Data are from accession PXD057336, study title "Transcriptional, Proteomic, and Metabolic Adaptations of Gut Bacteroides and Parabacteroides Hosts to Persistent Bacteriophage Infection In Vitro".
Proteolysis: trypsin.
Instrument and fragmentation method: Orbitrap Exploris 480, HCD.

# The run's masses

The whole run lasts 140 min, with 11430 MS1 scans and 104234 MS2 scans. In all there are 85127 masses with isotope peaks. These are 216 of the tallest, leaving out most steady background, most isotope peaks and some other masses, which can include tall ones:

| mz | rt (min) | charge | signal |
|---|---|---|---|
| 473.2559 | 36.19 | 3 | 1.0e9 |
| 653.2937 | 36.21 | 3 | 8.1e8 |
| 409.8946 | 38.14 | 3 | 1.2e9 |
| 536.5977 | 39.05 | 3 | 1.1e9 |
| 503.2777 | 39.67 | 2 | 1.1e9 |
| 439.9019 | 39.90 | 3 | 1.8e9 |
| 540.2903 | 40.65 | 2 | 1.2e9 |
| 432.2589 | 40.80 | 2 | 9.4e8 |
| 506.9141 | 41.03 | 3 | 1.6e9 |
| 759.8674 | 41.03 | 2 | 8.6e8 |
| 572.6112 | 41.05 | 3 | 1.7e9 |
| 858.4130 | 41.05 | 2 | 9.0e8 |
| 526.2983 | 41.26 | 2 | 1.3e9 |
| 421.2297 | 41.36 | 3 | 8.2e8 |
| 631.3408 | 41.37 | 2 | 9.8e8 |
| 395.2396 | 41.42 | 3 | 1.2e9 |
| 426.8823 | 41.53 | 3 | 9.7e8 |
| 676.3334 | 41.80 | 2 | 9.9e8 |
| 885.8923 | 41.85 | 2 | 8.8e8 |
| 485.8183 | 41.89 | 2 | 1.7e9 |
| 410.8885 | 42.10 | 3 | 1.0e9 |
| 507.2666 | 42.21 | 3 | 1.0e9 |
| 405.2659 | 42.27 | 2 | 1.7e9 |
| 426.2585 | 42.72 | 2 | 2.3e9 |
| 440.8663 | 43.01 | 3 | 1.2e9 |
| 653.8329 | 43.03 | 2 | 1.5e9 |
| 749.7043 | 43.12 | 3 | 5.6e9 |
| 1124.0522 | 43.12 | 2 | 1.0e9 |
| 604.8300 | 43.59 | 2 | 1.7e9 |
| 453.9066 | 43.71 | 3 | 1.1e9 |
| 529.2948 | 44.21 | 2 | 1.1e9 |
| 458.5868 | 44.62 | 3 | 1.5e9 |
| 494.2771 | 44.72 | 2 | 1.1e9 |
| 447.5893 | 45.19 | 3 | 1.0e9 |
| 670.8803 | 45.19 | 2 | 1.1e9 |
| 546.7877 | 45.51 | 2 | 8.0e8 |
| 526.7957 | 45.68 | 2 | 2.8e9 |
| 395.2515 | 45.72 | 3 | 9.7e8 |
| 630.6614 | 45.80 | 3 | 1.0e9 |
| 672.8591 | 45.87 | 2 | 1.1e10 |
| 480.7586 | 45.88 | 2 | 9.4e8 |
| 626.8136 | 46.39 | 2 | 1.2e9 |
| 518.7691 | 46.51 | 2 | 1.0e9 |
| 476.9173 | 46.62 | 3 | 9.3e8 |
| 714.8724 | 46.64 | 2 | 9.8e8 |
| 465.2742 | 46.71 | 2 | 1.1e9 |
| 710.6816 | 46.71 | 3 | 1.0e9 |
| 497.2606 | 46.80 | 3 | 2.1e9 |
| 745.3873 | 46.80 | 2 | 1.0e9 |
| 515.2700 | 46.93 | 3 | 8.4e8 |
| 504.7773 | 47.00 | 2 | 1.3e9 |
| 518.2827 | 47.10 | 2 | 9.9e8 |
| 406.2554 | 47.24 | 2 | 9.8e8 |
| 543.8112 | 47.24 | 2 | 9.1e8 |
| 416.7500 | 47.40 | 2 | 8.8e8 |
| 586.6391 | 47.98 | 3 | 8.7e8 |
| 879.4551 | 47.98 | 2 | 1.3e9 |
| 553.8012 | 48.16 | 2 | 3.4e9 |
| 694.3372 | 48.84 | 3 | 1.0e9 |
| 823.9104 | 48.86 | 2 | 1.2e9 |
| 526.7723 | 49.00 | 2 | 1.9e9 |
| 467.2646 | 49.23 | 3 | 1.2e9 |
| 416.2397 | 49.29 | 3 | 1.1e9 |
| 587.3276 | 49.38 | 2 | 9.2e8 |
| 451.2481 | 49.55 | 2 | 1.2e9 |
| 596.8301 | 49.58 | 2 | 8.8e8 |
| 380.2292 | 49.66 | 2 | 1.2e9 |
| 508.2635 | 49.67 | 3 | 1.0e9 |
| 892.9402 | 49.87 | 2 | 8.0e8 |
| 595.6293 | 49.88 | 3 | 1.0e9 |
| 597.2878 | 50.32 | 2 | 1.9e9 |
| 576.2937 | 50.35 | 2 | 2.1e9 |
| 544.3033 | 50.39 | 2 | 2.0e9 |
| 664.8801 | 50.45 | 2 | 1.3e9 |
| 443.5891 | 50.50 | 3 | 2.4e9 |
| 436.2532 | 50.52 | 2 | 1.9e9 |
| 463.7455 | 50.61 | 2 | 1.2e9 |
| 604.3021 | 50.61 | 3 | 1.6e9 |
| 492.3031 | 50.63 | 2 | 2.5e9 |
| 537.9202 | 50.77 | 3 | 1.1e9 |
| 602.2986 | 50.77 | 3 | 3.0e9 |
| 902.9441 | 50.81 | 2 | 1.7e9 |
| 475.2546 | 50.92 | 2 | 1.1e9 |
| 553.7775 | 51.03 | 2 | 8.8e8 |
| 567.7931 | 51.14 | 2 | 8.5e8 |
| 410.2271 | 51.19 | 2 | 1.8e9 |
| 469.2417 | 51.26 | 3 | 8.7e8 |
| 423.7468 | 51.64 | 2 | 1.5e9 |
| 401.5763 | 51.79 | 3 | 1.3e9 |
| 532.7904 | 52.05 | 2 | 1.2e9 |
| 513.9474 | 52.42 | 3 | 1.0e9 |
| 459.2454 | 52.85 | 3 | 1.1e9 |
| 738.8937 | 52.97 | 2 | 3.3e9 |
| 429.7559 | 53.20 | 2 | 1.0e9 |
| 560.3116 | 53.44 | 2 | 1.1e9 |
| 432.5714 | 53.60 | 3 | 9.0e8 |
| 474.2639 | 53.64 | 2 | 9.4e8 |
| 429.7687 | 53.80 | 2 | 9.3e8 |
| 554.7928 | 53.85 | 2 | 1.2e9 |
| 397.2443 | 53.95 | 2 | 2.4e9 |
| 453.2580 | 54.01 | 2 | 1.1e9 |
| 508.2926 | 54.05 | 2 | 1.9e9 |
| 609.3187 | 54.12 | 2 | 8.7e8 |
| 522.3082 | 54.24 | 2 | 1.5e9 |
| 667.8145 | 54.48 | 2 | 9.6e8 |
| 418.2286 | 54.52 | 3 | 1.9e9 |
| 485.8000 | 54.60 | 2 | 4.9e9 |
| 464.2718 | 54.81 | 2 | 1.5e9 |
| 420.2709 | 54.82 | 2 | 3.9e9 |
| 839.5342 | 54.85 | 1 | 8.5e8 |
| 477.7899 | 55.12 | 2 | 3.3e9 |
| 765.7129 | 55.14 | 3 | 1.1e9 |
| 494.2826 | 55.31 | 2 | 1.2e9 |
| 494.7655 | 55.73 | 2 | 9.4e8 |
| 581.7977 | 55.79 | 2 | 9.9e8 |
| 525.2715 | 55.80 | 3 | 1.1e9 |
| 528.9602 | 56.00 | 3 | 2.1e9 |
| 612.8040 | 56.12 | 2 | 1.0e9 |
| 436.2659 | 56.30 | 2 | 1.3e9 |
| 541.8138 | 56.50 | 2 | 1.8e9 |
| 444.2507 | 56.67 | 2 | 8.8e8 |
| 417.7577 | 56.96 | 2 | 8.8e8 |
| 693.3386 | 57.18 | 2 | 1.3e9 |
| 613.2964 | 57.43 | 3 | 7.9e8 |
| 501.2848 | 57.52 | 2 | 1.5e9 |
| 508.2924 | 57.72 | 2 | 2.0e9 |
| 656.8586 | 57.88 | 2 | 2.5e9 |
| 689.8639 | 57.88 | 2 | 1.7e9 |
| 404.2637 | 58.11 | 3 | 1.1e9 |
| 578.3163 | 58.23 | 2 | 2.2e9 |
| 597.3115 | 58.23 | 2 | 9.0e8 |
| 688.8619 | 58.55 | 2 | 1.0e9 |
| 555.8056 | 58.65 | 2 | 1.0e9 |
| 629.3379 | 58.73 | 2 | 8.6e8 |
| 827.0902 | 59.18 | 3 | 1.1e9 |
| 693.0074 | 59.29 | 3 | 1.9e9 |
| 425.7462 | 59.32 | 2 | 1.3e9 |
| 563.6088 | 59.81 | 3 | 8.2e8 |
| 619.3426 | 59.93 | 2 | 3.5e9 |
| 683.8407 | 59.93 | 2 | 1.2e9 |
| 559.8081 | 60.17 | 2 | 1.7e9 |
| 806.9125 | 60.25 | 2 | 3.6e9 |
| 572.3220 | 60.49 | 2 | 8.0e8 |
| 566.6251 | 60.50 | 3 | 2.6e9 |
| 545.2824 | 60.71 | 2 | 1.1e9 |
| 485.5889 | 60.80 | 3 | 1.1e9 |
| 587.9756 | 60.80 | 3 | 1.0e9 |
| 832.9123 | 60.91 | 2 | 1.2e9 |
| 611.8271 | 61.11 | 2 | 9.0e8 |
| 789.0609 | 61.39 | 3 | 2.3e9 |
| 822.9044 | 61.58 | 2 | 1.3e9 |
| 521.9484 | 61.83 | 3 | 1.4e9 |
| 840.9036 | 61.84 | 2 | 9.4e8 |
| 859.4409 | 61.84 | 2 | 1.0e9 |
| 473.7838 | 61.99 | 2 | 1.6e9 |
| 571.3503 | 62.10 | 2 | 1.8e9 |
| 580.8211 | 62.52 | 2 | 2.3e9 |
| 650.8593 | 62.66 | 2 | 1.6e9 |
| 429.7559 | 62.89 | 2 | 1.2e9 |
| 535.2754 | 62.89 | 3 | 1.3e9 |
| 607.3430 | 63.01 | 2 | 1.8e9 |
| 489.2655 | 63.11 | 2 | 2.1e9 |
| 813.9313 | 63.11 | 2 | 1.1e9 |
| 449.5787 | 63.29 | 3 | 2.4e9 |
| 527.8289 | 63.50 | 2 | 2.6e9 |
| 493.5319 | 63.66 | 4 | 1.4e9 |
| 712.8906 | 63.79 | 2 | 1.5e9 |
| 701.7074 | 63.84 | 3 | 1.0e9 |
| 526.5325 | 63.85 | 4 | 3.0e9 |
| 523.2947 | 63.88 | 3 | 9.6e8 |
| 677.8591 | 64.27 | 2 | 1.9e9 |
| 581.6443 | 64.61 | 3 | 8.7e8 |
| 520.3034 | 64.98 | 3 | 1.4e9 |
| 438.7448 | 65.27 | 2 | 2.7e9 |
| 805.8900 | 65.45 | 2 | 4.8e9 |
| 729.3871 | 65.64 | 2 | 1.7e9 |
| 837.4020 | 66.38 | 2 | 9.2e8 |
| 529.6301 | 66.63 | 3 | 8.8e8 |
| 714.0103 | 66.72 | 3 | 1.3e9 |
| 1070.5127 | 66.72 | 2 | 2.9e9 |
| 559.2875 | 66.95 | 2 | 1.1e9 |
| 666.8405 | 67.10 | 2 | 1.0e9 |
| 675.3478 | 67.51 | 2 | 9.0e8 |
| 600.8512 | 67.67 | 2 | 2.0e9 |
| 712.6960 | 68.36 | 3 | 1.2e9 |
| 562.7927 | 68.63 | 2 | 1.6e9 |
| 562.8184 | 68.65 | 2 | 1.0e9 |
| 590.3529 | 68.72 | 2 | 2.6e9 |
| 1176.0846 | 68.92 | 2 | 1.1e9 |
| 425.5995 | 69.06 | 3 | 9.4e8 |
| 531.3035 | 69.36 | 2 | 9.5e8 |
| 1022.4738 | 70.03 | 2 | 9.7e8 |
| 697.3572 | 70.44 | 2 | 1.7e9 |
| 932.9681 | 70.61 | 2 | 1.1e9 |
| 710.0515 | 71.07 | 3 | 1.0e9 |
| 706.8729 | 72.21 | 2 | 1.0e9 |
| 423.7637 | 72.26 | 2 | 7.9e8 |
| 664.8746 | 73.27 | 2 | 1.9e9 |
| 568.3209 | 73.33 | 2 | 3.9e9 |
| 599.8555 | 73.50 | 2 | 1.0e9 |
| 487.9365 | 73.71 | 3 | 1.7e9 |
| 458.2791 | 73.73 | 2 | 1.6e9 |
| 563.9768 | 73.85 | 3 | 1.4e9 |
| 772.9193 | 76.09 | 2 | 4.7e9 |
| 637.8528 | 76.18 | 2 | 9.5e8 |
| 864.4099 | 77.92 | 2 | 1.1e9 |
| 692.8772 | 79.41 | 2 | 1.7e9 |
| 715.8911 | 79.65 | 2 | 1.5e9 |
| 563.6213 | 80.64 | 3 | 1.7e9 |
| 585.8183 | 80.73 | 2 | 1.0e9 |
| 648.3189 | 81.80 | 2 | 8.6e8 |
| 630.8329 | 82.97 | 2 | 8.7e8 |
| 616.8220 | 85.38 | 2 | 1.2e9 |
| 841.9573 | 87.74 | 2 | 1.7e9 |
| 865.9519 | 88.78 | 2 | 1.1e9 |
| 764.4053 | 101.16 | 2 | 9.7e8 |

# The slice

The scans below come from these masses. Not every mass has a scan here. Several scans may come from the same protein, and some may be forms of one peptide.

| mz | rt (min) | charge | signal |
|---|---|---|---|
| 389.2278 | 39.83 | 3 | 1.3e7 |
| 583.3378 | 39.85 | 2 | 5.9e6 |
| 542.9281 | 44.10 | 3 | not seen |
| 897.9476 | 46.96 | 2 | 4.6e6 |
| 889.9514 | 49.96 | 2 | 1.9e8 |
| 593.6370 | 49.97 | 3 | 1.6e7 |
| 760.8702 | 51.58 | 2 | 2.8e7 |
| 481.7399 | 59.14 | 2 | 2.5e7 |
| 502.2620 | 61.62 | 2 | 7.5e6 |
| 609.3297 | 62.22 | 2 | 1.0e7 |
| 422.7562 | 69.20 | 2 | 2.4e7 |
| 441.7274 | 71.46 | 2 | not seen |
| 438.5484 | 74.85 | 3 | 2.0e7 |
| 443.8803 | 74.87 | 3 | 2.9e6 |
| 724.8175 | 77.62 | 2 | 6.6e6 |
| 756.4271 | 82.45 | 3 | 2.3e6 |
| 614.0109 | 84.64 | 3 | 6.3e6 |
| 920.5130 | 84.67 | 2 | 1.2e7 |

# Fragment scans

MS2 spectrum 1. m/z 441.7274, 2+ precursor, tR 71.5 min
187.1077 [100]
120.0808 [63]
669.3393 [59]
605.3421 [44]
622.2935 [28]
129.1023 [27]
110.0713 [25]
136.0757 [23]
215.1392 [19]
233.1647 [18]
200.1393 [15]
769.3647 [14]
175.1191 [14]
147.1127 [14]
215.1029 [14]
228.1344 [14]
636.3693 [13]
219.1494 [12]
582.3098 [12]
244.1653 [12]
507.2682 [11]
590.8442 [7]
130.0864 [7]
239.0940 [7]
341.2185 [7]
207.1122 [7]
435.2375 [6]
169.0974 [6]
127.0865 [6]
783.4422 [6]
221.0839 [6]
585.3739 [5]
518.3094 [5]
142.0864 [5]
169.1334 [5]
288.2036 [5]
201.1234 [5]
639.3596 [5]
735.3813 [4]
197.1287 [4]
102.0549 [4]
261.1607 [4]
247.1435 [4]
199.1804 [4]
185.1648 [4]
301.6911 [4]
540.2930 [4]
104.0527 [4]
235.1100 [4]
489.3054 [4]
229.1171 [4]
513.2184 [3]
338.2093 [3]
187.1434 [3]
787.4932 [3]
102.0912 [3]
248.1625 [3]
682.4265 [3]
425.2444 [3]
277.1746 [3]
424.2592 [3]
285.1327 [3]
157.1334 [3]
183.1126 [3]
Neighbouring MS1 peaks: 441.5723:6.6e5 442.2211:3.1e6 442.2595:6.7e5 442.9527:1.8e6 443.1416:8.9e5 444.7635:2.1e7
Best match: LFDFANR [high]
From: Enoyl-[acyl-carrier-protein] reductase [NADH] (DWX27_08465, A0A3E4KTZ4, Bacteroides intestinalis)
Explained peaks: 120.0808 Imm-F | 175.1191 y1 | 233.1647 a2 | 261.1607 b2 | 507.2682 y4 | 622.2935 y5 | 769.3647 y6

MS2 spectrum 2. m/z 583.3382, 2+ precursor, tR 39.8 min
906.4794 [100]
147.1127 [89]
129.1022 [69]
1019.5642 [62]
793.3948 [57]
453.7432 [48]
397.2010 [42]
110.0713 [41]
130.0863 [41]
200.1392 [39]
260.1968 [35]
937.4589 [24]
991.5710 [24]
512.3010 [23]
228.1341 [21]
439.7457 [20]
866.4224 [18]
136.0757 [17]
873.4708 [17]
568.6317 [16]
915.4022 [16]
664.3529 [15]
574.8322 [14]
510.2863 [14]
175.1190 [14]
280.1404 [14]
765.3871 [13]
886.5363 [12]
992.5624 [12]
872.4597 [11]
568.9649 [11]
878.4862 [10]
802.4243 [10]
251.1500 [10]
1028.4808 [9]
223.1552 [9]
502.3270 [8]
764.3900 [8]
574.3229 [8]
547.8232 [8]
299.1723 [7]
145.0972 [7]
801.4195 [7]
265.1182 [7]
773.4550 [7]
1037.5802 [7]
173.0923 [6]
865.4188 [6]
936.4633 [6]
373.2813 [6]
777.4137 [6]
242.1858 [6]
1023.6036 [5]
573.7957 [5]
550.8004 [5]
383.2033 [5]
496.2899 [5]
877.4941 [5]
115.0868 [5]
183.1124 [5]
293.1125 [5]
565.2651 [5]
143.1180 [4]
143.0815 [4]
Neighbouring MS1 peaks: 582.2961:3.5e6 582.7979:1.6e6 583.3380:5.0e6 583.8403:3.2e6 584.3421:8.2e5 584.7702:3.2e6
Best match: AAHIRDEIIK [very high]
From: DNA helicase UvrB (DWX27_12470, A0AAQ0LP83, Bacteroides intestinalis)
Explained peaks: 110.0713 Imm-H | 115.0868 a2 | 129.1022 y1-H2O | 130.0863 y1-NH3 | 143.0815 b2 | 147.1127 y1 | 223.1552 int HI-CO | 242.1858 y2-H2O | 251.1500 int HI | 260.1968 y2 | 280.1404 b3 | 373.2813 y3 | 397.2010 b7 2+ | 453.7432 b8 2+ | 502.3270 y4 | 510.2863 b9 2+ | 512.3010 y8 2+ | 547.8232 y9 2+ | 664.3529 b6 | 773.4550 y6 | 793.3948 b7 | 878.4862 a8 | 886.5363 y7 | 906.4794 b8 | 991.5710 a9 | 1019.5642 b9 | 1023.6036 y8

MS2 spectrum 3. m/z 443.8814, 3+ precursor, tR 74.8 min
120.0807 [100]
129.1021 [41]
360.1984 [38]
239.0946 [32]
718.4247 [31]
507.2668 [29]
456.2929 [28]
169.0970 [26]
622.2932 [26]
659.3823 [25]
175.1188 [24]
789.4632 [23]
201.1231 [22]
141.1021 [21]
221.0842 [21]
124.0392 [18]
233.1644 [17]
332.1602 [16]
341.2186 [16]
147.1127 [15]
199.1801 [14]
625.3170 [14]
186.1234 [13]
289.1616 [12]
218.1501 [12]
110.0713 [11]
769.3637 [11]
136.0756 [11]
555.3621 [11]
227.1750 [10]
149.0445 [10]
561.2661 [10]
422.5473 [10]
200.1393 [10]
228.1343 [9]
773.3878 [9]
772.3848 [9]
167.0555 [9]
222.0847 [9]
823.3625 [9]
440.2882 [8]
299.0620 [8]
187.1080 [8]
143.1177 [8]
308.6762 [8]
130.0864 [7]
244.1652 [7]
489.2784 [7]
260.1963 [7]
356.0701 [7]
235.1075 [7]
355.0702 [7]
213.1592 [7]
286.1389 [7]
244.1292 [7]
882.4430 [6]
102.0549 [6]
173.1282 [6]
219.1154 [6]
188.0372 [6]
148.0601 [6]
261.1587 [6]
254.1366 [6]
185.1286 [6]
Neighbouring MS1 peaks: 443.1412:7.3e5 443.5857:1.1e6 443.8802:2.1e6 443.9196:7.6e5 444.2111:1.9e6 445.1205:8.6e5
Against scan 1, this peptide measures about 447.18 Da heavier. Recurring here: scan 1's y1, y4, y5 and y6.
Best match: GM[Oxidation]DKLFDFANR [very high]
From: Enoyl-[acyl-carrier-protein] reductase [NADH] (DWX27_08465, A0A3E4KTZ4, Bacteroides intestinalis)
Explained peaks: 120.0807 Imm-F | 175.1188 y1 | 254.1366 y4 2+ | 289.1616 y2 | 360.1984 y3 | 422.5473 p-CH4SO 3+ | 507.2668 y4 | 561.2661 b5 | 622.2932 y5 | 769.3637 y6 | 823.3625 b7 | 882.4430 y7

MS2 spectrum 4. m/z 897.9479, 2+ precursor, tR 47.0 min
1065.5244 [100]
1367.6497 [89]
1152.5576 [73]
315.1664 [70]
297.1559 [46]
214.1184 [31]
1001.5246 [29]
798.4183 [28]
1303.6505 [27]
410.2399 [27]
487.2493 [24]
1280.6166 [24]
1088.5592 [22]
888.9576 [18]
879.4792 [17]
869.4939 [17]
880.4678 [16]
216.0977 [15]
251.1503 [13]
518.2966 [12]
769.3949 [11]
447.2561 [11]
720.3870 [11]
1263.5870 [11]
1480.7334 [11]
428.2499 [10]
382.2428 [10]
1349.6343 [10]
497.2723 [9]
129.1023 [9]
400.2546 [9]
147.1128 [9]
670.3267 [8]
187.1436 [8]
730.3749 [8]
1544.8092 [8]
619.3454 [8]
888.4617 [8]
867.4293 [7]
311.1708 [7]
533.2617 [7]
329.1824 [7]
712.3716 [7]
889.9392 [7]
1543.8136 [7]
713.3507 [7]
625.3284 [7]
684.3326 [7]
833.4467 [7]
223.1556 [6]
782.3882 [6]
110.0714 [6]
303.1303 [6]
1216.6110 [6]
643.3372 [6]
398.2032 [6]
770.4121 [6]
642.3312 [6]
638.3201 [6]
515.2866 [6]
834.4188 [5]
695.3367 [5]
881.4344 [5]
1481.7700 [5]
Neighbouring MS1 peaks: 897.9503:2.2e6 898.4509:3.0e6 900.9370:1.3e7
Best match: VNTISQSPTM[Oxidation]TTAGSGVK [very high]
From: Enoyl-[acyl-carrier-protein] reductase [NADH] (DWX27_08465, A0A3E4KTZ4, Bacteroides intestinalis)
Explained peaks: 129.1023 y1-H2O | 147.1128 y1 | 214.1184 b2 | 216.0977 int NT | 297.1559 b3-H2O | 303.1303 int SQS | 311.1708 int NTI-H2O | 315.1664 b3 | 329.1824 int NTI | 400.2546 a4 | 410.2399 b4-H2O | 428.2499 b4 | 447.2561 y5 | 497.2723 b5-H2O | 515.2866 b5 | 518.2966 y6 | 533.2617 y11 2+ | 619.3454 y7 | 625.3284 b6-H2O | 643.3372 b6 | 684.3326 y14 2+ | 712.3716 b7-H2O | 713.3507 b7-NH3 | 720.3870 y8 | 730.3749 b7 | 782.3882 y16-H2O 2+ | 867.4293 y9 | 1001.5246 y11-CH4SO | 1065.5244 y11 | 1088.5592 y12-CH4SO | 1152.5576 y12 | 1216.6110 y13-CH4SO | 1263.5870 y13-NH3 | 1280.6166 y13 | 1303.6505 y14-CH4SO | 1349.6343 y14-H2O | 1367.6497 y14 | 1480.7334 y15

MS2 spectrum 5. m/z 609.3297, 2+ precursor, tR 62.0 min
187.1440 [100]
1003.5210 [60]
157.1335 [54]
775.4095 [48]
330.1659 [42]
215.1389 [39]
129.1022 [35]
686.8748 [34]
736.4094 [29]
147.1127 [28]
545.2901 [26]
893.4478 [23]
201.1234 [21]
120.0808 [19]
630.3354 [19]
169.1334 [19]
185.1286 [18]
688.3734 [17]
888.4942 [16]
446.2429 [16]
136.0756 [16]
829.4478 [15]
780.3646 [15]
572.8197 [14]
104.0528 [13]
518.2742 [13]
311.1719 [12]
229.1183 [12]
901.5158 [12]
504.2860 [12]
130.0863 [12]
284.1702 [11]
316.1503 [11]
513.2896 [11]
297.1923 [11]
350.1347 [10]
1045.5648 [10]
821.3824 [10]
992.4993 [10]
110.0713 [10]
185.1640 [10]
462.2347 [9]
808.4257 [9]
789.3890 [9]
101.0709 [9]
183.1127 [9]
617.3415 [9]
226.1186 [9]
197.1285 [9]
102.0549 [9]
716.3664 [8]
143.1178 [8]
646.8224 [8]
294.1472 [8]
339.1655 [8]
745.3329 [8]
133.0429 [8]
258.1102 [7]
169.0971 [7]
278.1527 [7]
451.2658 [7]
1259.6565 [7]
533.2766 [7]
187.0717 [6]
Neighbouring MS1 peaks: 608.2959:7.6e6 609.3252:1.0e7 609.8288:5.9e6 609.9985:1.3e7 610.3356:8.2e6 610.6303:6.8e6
Best match: TLDISAVSFHK [very high]
From: Enoyl-[acyl-carrier-protein] reductase [NADH] (DWX27_08465, A0A3E4KTZ4, Bacteroides intestinalis)
Explained peaks: 110.0713 Imm-H | 120.0808 Imm-F | 129.1022 y1-H2O | 130.0863 y1-NH3 | 147.1127 y1 | 187.1440 a2 | 197.1285 b2-H2O | 215.1389 b2 | 284.1702 y2 | 316.1503 int DIS | 330.1659 b3 | 518.2742 y4 | 617.3415 y5 | 688.3734 y6 | 775.4095 y7 | 888.4942 y8 | 1003.5210 y9

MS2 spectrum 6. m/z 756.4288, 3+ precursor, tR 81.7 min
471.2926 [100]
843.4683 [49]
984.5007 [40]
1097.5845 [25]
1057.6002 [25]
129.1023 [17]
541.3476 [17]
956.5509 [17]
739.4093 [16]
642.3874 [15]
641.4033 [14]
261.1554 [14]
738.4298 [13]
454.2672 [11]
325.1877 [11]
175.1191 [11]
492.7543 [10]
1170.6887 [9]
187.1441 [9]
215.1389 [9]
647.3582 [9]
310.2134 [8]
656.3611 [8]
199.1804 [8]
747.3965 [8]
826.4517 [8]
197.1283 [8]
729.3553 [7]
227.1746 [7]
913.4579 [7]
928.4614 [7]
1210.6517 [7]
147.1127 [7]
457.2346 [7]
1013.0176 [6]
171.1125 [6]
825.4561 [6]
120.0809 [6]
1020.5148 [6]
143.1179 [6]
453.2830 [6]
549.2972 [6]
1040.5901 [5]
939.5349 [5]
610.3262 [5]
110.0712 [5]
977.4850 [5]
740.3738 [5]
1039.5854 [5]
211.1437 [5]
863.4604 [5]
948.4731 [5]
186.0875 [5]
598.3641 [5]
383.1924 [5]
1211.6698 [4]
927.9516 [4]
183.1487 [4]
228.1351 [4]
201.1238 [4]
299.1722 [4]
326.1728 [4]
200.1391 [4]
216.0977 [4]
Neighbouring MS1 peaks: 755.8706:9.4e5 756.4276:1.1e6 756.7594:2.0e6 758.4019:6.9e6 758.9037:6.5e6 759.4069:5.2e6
Best match: VAEKAVEEGAIITLSNTPVAVR [very high]
From: Enoyl-[acyl-carrier-protein] reductase [NADH] (DWX27_08465, A0A3E4KTZ4, Bacteroides intestinalis)
Explained peaks: 143.1179 a2 | 171.1125 b2 | 175.1191 y1 | 187.1441 int IT-CO | 197.1283 int PV | 199.1804 int II-CO | 200.1391 int KA | 201.1238 int LS | 215.1389 int IT | 216.0977 int NT | 227.1746 int II | 457.2346 b9 2+ | 492.7543 b10 2+ | 541.3476 y5 | 549.2972 b11 2+ | 642.3874 y6 | 647.3582 b13-H2O 2+ | 656.3611 b13 2+ | 738.4298 y7-H2O | 739.4093 y7-NH3 | 825.4561 y8-H2O | 843.4683 y8 | 913.4579 b9 | 939.5349 y9-NH3 | 956.5509 y9 | 984.5007 b10 | 1039.5854 y10-H2O | 1040.5901 y10-H2O M+1 | 1057.6002 y10 | 1097.5845 b11 | 1170.6887 y11

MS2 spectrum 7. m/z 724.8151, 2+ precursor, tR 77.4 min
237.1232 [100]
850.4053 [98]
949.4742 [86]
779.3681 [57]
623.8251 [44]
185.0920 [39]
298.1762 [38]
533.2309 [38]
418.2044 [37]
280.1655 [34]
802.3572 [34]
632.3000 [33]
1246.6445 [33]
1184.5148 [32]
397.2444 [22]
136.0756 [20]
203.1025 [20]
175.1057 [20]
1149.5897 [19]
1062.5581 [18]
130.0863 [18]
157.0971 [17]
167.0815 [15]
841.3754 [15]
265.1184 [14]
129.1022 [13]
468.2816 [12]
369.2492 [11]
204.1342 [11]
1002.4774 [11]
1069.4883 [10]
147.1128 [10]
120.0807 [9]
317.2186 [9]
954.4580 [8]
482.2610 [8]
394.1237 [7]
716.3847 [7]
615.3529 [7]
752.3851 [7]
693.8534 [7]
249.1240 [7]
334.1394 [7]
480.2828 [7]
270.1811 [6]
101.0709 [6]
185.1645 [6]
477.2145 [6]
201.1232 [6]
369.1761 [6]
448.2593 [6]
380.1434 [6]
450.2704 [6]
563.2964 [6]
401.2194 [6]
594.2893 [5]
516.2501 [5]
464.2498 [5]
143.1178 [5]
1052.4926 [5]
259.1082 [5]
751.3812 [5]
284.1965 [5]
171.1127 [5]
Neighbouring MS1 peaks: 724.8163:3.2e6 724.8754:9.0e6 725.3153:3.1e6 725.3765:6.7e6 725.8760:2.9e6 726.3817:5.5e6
Best match: TYDDLDYDMLGK [very high]
From: Enoyl-[acyl-carrier-protein] reductase [NADH] (DWX27_08465, A0A3E4KTZ4, Bacteroides intestinalis)
Explained peaks: 129.1022 y1-H2O | 130.0863 y1-NH3 | 136.0756 Imm-Y | 147.1128 y1 | 204.1342 y2 | 237.1232 a2 | 265.1184 b2 | 317.2186 y3 | 380.1434 b3 | 394.1237 int YDD | 448.2593 y4 | 841.3754 y7 | 954.4580 y8 | 1069.4883 y9 | 1184.5148 y10
Probably co-isolated: TTPSIVAFVDGGER (2+), giving 203.1025 b2 | 418.2044 y4 | 533.2309 y5 | 632.3000 y6 | 779.3681 y7 | 850.4053 y8 | 949.4742 y9 | 1062.5581 y10 | 1149.5897 y11 | 1246.6445 y12

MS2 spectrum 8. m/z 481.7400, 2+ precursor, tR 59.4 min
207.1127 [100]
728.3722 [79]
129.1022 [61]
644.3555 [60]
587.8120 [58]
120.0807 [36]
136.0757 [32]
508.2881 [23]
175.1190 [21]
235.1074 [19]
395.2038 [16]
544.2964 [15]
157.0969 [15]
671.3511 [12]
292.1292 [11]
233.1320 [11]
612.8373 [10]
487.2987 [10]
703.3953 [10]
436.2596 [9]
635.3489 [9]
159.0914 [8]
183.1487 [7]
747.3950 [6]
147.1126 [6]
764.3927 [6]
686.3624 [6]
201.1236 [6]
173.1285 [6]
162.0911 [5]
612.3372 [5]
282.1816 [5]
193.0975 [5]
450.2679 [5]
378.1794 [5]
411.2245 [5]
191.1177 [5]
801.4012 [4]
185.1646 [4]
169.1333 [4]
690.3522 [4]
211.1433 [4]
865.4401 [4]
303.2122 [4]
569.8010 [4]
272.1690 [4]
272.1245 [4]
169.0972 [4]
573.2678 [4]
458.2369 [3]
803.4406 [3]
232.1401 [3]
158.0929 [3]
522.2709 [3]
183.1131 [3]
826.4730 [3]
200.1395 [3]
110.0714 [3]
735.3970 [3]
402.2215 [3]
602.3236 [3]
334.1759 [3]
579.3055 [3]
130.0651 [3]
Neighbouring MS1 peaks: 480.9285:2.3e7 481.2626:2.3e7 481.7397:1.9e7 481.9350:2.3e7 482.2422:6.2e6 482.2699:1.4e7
Best match: SFGYIYGR [very high]
From: Enoyl-[acyl-carrier-protein] reductase [NADH] (DWX27_08465, A0A3E4KTZ4, Bacteroides intestinalis)
Explained peaks: 120.0807 Imm-F | 136.0757 Imm-Y | 158.0929 y1-NH3 | 175.1190 y1 | 207.1127 a2 | 232.1401 y2 | 235.1074 b2 | 292.1292 b3 | 334.1759 int GYI | 378.1794 y3-NH3 | 395.2038 y3 | 508.2881 y4 | 671.3511 y5 | 728.3722 y6

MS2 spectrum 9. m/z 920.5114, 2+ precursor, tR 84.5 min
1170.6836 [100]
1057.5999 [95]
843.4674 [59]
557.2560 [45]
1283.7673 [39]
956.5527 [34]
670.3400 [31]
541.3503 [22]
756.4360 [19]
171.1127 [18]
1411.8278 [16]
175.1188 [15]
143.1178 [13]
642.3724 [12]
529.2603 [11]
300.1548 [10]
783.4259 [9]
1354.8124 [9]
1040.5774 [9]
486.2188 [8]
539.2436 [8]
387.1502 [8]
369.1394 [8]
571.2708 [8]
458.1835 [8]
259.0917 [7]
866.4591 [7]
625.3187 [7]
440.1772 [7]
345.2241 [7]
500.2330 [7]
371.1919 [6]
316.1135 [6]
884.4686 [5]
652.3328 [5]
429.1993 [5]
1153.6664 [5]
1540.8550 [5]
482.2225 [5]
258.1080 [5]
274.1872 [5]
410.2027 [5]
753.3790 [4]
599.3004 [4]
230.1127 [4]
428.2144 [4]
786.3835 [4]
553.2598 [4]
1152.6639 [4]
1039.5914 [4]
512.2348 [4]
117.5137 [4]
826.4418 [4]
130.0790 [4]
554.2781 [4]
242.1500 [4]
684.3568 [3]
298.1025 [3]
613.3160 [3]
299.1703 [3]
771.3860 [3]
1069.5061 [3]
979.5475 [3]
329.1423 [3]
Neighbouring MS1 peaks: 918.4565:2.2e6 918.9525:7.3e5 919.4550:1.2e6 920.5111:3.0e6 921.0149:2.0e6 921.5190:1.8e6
Against scan 6, the neutral mass is about 427.26 Da lighter. Shared peaks include that scan's y1, y5, y8, y9, y10 and y11. Moved by the same mass: scan 6's b10 to 557.2560 (b6 here), b11 to 670.3400 (b7 here).
Best match: AVEEGAIITLSNTPVAVR [very high]
From: Enoyl-[acyl-carrier-protein] reductase [NADH] (DWX27_08465, A0A3E4KTZ4, Bacteroides intestinalis)
Explained peaks: 143.1178 a2 | 171.1127 b2 | 175.1188 y1 | 242.1500 int GAI | 258.1080 int EGA | 259.0917 int EE | 274.1872 y2 | 298.1025 int EEG-H2O | 300.1548 b3 | 316.1135 int EEG | 345.2241 y3 | 371.1919 int EGAI | 387.1502 int EEGA | 429.1993 b4 | 486.2188 b5 | 529.2603 a6 | 539.2436 b6-H2O | 541.3503 y5 | 557.2560 b6 | 652.3328 b7-H2O | 670.3400 b7 | 756.4360 y7 | 783.4259 b8 | 826.4418 y8-NH3 | 843.4674 y8 | 866.4591 b9-H2O | 884.4686 b9 | 956.5527 y9 | 979.5475 b10-H2O | 1039.5914 y10-H2O | 1040.5774 y10-NH3 | 1057.5999 y10 | 1152.6639 y11-H2O | 1153.6664 y11-NH3 | 1170.6836 y11 | 1283.7673 y12 | 1354.8124 y13 | 1411.8278 y14 | 1540.8550 y15

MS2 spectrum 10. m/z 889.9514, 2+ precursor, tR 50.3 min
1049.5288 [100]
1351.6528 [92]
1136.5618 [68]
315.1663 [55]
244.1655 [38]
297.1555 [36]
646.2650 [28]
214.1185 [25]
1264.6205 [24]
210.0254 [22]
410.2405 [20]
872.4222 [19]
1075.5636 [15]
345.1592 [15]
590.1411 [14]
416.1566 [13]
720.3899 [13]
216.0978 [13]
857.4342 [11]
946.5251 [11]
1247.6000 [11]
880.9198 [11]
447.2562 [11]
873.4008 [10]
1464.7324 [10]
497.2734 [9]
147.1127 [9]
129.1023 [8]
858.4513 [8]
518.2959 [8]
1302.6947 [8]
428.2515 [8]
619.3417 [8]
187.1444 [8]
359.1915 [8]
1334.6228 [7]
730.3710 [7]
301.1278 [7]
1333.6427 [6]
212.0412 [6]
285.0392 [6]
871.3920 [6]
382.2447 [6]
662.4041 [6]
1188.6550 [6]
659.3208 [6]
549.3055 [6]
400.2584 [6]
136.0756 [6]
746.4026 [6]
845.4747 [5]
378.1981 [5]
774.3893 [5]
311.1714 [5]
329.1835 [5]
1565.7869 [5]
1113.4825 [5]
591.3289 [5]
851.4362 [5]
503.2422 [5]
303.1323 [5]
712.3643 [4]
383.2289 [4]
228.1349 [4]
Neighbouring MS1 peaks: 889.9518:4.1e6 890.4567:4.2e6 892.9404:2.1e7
Compared with scan 4, the neutral mass is about 15.99 Da lighter. Shared peaks include that scan's b3, b4, b7, y1, y5, y6, y7 and y8. Shifted by that mass: that scan's y9 to 851.4362, y11 to 1049.5288, y12 to 1136.5618, y13 to 1264.6205, y14 to 1351.6528.
Best match: VNTISQSPTMTTAGSGVK [very high]
From: Enoyl-[acyl-carrier-protein] reductase [NADH] (DWX27_08465, A0A3E4KTZ4, Bacteroides intestinalis)
Explained peaks: 129.1023 y1-H2O | 147.1127 y1 | 214.1185 b2 | 216.0978 int NT | 297.1555 b3-H2O | 303.1323 int SQS | 311.1714 int NTI-H2O | 315.1663 b3 | 329.1835 int NTI | 400.2584 a4 | 410.2405 b4-H2O | 428.2515 b4 | 447.2562 y5 | 497.2734 b5-H2O | 518.2959 y6 | 619.3417 y7 | 712.3643 b7-H2O | 720.3899 y8 | 730.3710 b7 | 774.3893 y16-H2O 2+ | 851.4362 y9 | 1049.5288 y11 | 1136.5618 y12 | 1247.6000 y13-NH3 | 1264.6205 y13 | 1333.6427 y14-H2O | 1334.6228 y14-NH3 | 1351.6528 y14 | 1464.7324 y15 | 1565.7869 y16

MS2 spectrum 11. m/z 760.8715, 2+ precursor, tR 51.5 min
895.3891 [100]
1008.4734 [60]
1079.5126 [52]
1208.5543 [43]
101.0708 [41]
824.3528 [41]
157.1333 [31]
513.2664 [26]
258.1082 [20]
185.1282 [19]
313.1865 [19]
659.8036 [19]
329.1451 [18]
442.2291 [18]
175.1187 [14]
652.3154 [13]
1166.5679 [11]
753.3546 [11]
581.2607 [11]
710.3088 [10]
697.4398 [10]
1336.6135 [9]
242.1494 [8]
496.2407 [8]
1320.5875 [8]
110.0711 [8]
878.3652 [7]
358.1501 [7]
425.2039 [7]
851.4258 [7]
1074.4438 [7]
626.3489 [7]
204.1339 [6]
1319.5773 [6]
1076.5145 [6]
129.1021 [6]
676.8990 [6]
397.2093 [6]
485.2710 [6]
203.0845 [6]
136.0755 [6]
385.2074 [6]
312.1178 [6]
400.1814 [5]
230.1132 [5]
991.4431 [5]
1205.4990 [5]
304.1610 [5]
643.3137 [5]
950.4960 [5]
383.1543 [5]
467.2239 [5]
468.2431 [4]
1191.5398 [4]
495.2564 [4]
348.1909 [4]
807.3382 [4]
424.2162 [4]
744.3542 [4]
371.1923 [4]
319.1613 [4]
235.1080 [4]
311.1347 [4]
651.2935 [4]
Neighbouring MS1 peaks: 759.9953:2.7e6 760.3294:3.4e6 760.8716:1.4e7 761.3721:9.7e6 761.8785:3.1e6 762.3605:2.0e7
Best match: ALQEAIANENYER [very high]
From: DNA helicase UvrB (DWX27_12470, A0AAQ0LP83, Bacteroides intestinalis)
Explained peaks: 101.0708 Imm-Q | 136.0755 Imm-Y | 157.1333 a2 | 175.1187 y1 | 185.1282 b2 | 230.1132 int QE-CO | 242.1494 int LQ | 258.1082 int QE | 304.1610 y2 | 311.1347 int QEA-H2O | 313.1865 b3 | 329.1451 int QEA | 371.1923 int LQE | 385.2074 int EAIA | 424.2162 b4-H2O | 425.2039 b4-NH3 | 442.2291 b4 | 467.2239 y3 | 485.2710 a5 | 495.2564 b5-H2O | 496.2407 b5-NH3 | 513.2664 b5 | 626.3489 b6 | 659.8036 y11-H2O 2+ | 710.3088 y5 | 824.3528 y6 | 878.3652 y7-NH3 | 895.3891 y7 | 991.4431 y8-NH3 | 1008.4734 y8 | 1079.5126 y9 | 1208.5543 y10 | 1319.5773 y11-NH3 | 1320.5875 y11-NH3 M+1 | 1336.6135 y11

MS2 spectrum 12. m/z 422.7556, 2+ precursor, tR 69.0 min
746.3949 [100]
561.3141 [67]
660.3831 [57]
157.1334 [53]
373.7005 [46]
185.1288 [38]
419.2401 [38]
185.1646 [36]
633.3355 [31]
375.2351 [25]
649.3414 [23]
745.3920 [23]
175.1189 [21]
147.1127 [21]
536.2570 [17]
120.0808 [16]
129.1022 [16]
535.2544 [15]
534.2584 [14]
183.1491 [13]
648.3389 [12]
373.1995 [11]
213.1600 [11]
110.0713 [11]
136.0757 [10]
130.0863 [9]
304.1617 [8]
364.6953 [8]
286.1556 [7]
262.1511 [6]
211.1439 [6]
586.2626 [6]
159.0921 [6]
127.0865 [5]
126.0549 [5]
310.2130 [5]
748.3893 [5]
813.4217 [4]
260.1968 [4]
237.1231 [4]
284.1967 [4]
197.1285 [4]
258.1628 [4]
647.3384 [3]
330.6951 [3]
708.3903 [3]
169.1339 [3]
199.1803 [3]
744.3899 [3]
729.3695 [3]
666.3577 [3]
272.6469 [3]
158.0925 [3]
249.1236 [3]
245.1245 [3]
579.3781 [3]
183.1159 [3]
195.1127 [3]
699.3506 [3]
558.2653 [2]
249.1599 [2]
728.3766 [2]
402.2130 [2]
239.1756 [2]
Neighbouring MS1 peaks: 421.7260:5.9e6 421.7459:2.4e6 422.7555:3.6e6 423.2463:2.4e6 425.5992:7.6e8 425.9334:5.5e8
Best match: ALVWLSR [very high]
From: Putative neutral zinc metallopeptidase (HMPREF2531_00322, A0A139LUG0, Bacteroides intestinalis)
Explained peaks: 157.1334 a2 | 158.0925 y1-NH3 | 159.0921 Imm-W | 175.1189 y1 | 185.1288 b2 | 245.1245 y2-NH3 | 262.1511 y2 | 272.6469 y4-NH3 2+ | 284.1967 b3 | 330.6951 y5 2+ | 375.2351 y3 | 561.3141 y4 | 660.3831 y5

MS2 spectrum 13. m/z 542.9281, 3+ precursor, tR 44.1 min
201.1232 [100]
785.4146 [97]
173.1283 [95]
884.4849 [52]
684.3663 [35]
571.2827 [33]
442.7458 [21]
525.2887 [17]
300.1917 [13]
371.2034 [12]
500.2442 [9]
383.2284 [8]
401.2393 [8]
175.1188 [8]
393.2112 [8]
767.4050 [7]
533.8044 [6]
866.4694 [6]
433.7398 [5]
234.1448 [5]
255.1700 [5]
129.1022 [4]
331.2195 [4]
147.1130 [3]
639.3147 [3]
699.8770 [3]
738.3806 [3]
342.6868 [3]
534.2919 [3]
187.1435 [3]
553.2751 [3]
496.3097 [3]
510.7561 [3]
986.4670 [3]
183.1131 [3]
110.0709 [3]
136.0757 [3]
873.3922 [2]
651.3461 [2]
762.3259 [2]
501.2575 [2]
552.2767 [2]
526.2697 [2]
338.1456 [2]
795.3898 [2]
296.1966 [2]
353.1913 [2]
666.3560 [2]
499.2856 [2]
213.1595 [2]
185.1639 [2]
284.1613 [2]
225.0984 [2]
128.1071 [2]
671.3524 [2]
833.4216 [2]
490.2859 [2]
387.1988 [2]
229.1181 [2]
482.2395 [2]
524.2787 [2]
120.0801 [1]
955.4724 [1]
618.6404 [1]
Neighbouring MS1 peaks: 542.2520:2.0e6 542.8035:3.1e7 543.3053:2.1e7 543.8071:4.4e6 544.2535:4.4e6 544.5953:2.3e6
Best match: no peptide assigned
Some peaks fit a peptide that may have been co-isolated: SLVTIAEHSK (2+), giving 147.1130 y1 | 201.1232 b2 | 234.1448 y2 | 300.1917 b3 | 371.2034 y3 | 401.2393 b4 | 500.2442 y4 | 571.2827 y5 | 684.3663 y6 | 785.4146 y7 | 884.4849 y8

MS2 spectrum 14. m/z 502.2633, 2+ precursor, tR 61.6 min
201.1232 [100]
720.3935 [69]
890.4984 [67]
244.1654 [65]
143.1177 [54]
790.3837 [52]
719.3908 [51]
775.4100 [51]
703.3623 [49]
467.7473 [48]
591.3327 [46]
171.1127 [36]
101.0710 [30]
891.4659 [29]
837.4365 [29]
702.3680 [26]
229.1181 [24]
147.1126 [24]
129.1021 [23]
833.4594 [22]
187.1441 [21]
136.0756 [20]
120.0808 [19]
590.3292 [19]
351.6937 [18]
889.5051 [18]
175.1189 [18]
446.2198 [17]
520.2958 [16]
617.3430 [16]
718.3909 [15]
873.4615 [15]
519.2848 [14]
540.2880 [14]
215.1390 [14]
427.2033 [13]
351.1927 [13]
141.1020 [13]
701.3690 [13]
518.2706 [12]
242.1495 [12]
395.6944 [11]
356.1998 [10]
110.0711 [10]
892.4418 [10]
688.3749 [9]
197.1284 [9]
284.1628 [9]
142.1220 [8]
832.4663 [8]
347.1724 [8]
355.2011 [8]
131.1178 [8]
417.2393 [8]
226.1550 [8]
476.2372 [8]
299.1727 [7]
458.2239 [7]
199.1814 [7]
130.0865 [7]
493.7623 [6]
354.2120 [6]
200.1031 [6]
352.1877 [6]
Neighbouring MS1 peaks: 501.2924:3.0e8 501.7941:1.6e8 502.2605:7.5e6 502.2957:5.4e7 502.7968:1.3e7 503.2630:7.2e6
Relative to scan 5, this peptide measures about 214.13 Da lighter. The peaks in common include that scan's y1, y4, y5, y6 and y7.
Best match: DISAVSFHK [high]
From: Enoyl-[acyl-carrier-protein] reductase [NADH] (DWX27_08465, A0A3E4KTZ4, Bacteroides intestinalis)
Explained peaks: 110.0711 Imm-H | 120.0808 Imm-F | 129.1021 y1-H2O | 130.0865 y1-NH3 | 147.1126 y1 | 201.1232 a2 | 229.1181 b2 | 518.2706 y4 | 617.3430 y5 | 688.3749 y6 | 775.4100 y7

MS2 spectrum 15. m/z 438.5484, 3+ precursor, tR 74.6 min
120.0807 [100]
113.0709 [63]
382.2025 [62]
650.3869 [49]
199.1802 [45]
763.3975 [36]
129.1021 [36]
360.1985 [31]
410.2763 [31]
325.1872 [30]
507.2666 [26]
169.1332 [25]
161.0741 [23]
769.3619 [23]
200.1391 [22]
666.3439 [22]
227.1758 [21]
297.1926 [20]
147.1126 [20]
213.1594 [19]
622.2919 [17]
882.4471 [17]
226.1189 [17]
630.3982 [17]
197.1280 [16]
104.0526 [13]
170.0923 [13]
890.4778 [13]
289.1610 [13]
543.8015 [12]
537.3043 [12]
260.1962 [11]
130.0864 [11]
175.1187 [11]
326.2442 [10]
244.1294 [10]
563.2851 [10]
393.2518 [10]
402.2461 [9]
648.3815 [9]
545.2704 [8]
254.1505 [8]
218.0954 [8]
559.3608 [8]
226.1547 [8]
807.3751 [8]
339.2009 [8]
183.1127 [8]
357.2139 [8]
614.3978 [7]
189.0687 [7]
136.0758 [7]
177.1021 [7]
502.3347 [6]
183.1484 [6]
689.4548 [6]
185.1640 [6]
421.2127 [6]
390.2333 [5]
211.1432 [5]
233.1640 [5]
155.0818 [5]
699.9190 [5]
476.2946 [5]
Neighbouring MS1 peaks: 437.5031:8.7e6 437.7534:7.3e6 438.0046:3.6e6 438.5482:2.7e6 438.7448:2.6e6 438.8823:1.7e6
Compared with scan 3, this peptide measures about 16.00 Da lighter. The peaks in common include scan 3's y1, y2, y3, y4, y5, y6 and y7. Shifted by that mass: scan 3's b5 to 545.2704, b7 to 807.3751.
Best match: GMDKLFDFANR [very high]
From: Enoyl-[acyl-carrier-protein] reductase [NADH] (DWX27_08465, A0A3E4KTZ4, Bacteroides intestinalis)
Explained peaks: 104.0526 Imm-M | 120.0807 Imm-F | 161.0741 a2 | 175.1187 y1 | 189.0687 b2 | 289.1610 y2 | 357.2139 int DKL | 360.1985 y3 | 507.2666 y4 | 545.2704 b5 | 563.2851 y9 2+ | 622.2919 y5 | 769.3619 y6 | 807.3751 b7 | 882.4471 y7

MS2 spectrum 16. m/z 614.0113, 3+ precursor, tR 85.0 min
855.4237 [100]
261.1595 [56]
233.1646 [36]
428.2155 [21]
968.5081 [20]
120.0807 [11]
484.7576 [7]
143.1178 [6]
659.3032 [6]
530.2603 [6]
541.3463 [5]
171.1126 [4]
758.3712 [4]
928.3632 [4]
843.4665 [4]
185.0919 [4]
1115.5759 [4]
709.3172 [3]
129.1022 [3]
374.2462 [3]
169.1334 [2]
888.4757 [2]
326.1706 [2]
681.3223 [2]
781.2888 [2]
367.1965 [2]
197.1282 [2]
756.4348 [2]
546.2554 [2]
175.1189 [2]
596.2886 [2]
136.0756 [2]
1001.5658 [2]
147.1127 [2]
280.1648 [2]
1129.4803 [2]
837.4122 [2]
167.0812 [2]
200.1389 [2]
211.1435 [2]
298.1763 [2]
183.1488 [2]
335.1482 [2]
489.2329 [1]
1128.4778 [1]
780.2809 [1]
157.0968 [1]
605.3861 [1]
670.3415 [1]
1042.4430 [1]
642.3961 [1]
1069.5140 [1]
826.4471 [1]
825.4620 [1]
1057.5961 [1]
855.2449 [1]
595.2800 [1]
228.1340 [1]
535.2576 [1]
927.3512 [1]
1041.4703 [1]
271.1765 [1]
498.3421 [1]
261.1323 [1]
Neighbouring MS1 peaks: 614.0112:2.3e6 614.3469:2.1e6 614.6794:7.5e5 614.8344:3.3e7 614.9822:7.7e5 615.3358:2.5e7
Same neutral mass as scan 9, at another charge and at about the same time. Shared peaks include scan 9's b2, b7, y1, y5, y7, y8 and y10.
Best match: AVEEGAIITLSNTPVAVR [high]
From: Enoyl-[acyl-carrier-protein] reductase [NADH] (DWX27_08465, A0A3E4KTZ4, Bacteroides intestinalis)
Explained peaks: 143.1178 a2 | 171.1126 b2 | 175.1189 y1 | 271.1765 y5 2+ | 541.3463 y5 | 642.3961 y6 | 670.3415 b7 | 756.4348 y7 | 825.4620 y8-H2O | 826.4471 y8-NH3 | 843.4665 y8 | 1057.5961 y10
Probably co-isolated: LFIPVEYGYK (2+), giving 147.1127 y1 | 261.1595 b2 | 367.1965 y3 | 374.2462 b3 | 530.2603 y4 | 659.3032 y5 | 758.3712 y6 | 855.4237 y7 | 968.5081 y8 | 1115.5759 y9

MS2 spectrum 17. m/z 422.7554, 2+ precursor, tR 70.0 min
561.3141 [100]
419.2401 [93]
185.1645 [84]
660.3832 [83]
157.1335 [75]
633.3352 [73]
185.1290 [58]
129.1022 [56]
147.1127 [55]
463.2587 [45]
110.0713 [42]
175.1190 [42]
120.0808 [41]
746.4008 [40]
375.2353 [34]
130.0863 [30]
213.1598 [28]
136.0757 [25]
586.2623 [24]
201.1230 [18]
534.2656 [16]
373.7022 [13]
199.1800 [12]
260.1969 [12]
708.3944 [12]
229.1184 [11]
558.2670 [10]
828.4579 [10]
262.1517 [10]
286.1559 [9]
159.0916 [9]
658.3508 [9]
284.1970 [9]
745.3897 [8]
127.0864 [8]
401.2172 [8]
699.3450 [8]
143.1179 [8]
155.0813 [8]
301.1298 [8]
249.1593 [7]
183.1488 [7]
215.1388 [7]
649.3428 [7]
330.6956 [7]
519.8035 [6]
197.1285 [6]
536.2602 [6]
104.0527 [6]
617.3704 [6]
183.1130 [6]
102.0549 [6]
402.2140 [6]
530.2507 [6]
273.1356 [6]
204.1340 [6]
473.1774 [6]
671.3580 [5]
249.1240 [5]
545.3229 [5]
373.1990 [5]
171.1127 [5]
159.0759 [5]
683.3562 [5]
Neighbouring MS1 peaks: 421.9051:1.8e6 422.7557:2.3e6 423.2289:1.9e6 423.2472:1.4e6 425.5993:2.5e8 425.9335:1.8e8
Same precursor as scan 12. Recurring here: scan 12's b2, b3, y1, y2, y3, y4, y5 and y5 2+.
Best match: ALVWLSR [high]
From: Putative neutral zinc metallopeptidase (HMPREF2531_00322, A0A139LUG0, Bacteroides intestinalis)
Explained peaks: 157.1335 a2 | 159.0916 Imm-W | 175.1190 y1 | 185.1290 b2 | 262.1517 y2 | 284.1970 b3 | 330.6956 y5 2+ | 375.2353 y3 | 561.3141 y4 | 660.3832 y5
Probably co-isolated: HYDGLLK (2+), giving 147.1127 y1 | 260.1969 y2 | 301.1298 b2 | 473.1774 b4 | 586.2623 b5 | 699.3450 b6 | 708.3944 y6

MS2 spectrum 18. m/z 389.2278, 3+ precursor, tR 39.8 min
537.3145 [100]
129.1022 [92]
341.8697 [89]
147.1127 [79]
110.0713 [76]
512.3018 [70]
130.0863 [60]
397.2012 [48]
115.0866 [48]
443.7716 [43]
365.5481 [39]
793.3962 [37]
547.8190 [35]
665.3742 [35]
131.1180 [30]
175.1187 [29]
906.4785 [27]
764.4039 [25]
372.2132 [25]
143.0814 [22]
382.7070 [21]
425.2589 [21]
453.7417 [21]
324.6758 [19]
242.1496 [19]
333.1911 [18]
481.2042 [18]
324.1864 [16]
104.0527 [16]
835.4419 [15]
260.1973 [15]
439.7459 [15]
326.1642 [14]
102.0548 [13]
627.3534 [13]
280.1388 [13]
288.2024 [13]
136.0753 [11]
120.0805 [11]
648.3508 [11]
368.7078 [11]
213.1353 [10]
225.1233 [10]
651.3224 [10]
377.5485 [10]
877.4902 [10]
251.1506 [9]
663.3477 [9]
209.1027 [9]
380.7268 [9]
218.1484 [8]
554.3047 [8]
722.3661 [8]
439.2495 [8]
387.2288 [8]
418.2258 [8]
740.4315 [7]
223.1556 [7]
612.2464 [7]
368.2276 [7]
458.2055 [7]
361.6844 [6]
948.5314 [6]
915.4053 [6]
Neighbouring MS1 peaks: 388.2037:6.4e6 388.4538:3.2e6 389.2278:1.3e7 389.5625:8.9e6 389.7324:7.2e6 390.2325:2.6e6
The same neutral mass as scan 2, at another charge and at about the same time. Recurring here: that scan's b7, b7 2+, b8, b8 2+, y1, y2, y8 2+ and y9 2+.
Best match: AAHIRDEIIK [very high]
From: DNA helicase UvrB (DWX27_12470, A0AAQ0LP83, Bacteroides intestinalis)
Explained peaks: 102.0548 Imm-E | 110.0713 Imm-H | 115.0866 a2 | 129.1022 y1-H2O | 130.0863 y1-NH3 | 143.0814 b2 | 147.1127 y1 | 260.1973 y2 | 280.1388 b3 | 341.8697 y8 3+ | 365.5481 y9 3+ | 387.2288 y6 2+ | 397.2012 b7 2+ | 443.7716 y7 2+ | 453.7417 b8 2+ | 512.3018 y8 2+ | 547.8190 y9 2+ | 793.3962 b7 | 906.4785 b8
Probably co-isolated: HLDDMEHIR (3+), giving 175.1187 y1 | 251.1506 b2 | 288.2024 y2 | 425.2589 y3 | 481.2042 b4 | 554.3047 y4 | 612.2464 b5

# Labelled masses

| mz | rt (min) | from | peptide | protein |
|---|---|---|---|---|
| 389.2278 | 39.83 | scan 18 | AAHIRDEIIK | DNA helicase UvrB (A0AAQ0LP83) |
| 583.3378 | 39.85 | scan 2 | AAHIRDEIIK | DNA helicase UvrB (A0AAQ0LP83) |
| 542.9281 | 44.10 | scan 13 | unlabelled | - |
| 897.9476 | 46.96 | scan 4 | VNTISQSPTM[Oxidation]TTAGSGVK | Enoyl-[acyl-carrier-protein] reductase [NADH] (A0A3E4KTZ4) |
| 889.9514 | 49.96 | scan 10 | VNTISQSPTMTTAGSGVK | Enoyl-[acyl-carrier-protein] reductase [NADH] (A0A3E4KTZ4) |
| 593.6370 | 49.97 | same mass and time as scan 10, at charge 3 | VNTISQSPTMTTAGSGVK | Enoyl-[acyl-carrier-protein] reductase [NADH] (A0A3E4KTZ4) |
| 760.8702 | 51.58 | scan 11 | ALQEAIANENYER | DNA helicase UvrB (A0AAQ0LP83) |
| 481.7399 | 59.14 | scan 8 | SFGYIYGR | Enoyl-[acyl-carrier-protein] reductase [NADH] (A0A3E4KTZ4) |
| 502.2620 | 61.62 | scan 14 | DISAVSFHK | Enoyl-[acyl-carrier-protein] reductase [NADH] (A0A3E4KTZ4) |
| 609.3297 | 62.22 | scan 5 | TLDISAVSFHK | Enoyl-[acyl-carrier-protein] reductase [NADH] (A0A3E4KTZ4) |
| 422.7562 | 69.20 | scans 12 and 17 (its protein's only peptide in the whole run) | ALVWLSR | Putative neutral zinc metallopeptidase (A0A139LUG0) (rests on one peptide) |
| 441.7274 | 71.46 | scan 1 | LFDFANR | Enoyl-[acyl-carrier-protein] reductase [NADH] (A0A3E4KTZ4) |
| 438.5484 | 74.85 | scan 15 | GMDKLFDFANR | Enoyl-[acyl-carrier-protein] reductase [NADH] (A0A3E4KTZ4) |
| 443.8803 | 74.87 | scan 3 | GM[Oxidation]DKLFDFANR | Enoyl-[acyl-carrier-protein] reductase [NADH] (A0A3E4KTZ4) |
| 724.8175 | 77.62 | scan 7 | TYDDLDYDMLGK | Enoyl-[acyl-carrier-protein] reductase [NADH] (A0A3E4KTZ4) |
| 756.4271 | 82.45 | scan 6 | VAEKAVEEGAIITLSNTPVAVR | Enoyl-[acyl-carrier-protein] reductase [NADH] (A0A3E4KTZ4) |
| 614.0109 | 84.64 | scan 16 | AVEEGAIITLSNTPVAVR | Enoyl-[acyl-carrier-protein] reductase [NADH] (A0A3E4KTZ4) |
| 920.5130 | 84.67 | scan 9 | AVEEGAIITLSNTPVAVR | Enoyl-[acyl-carrier-protein] reductase [NADH] (A0A3E4KTZ4) |

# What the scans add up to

- Scans 1, 3, 4, 5, 6, 7, 8, 9, 10, 14, 15 and 16: 9 peptides of Enoyl-[acyl-carrier-protein] reductase [NADH] (DWX27_08465, A0A3E4KTZ4, Bacteroides intestinalis). These scans cover residues 26-47, 106-128, 176-183 and 189-217 of its 285 residues.
- Scans 2, 11 and 18: 2 peptides of DNA helicase UvrB (DWX27_12470, A0AAQ0LP83, Bacteroides intestinalis). These scans cover residues 173-195 of its 200 residues.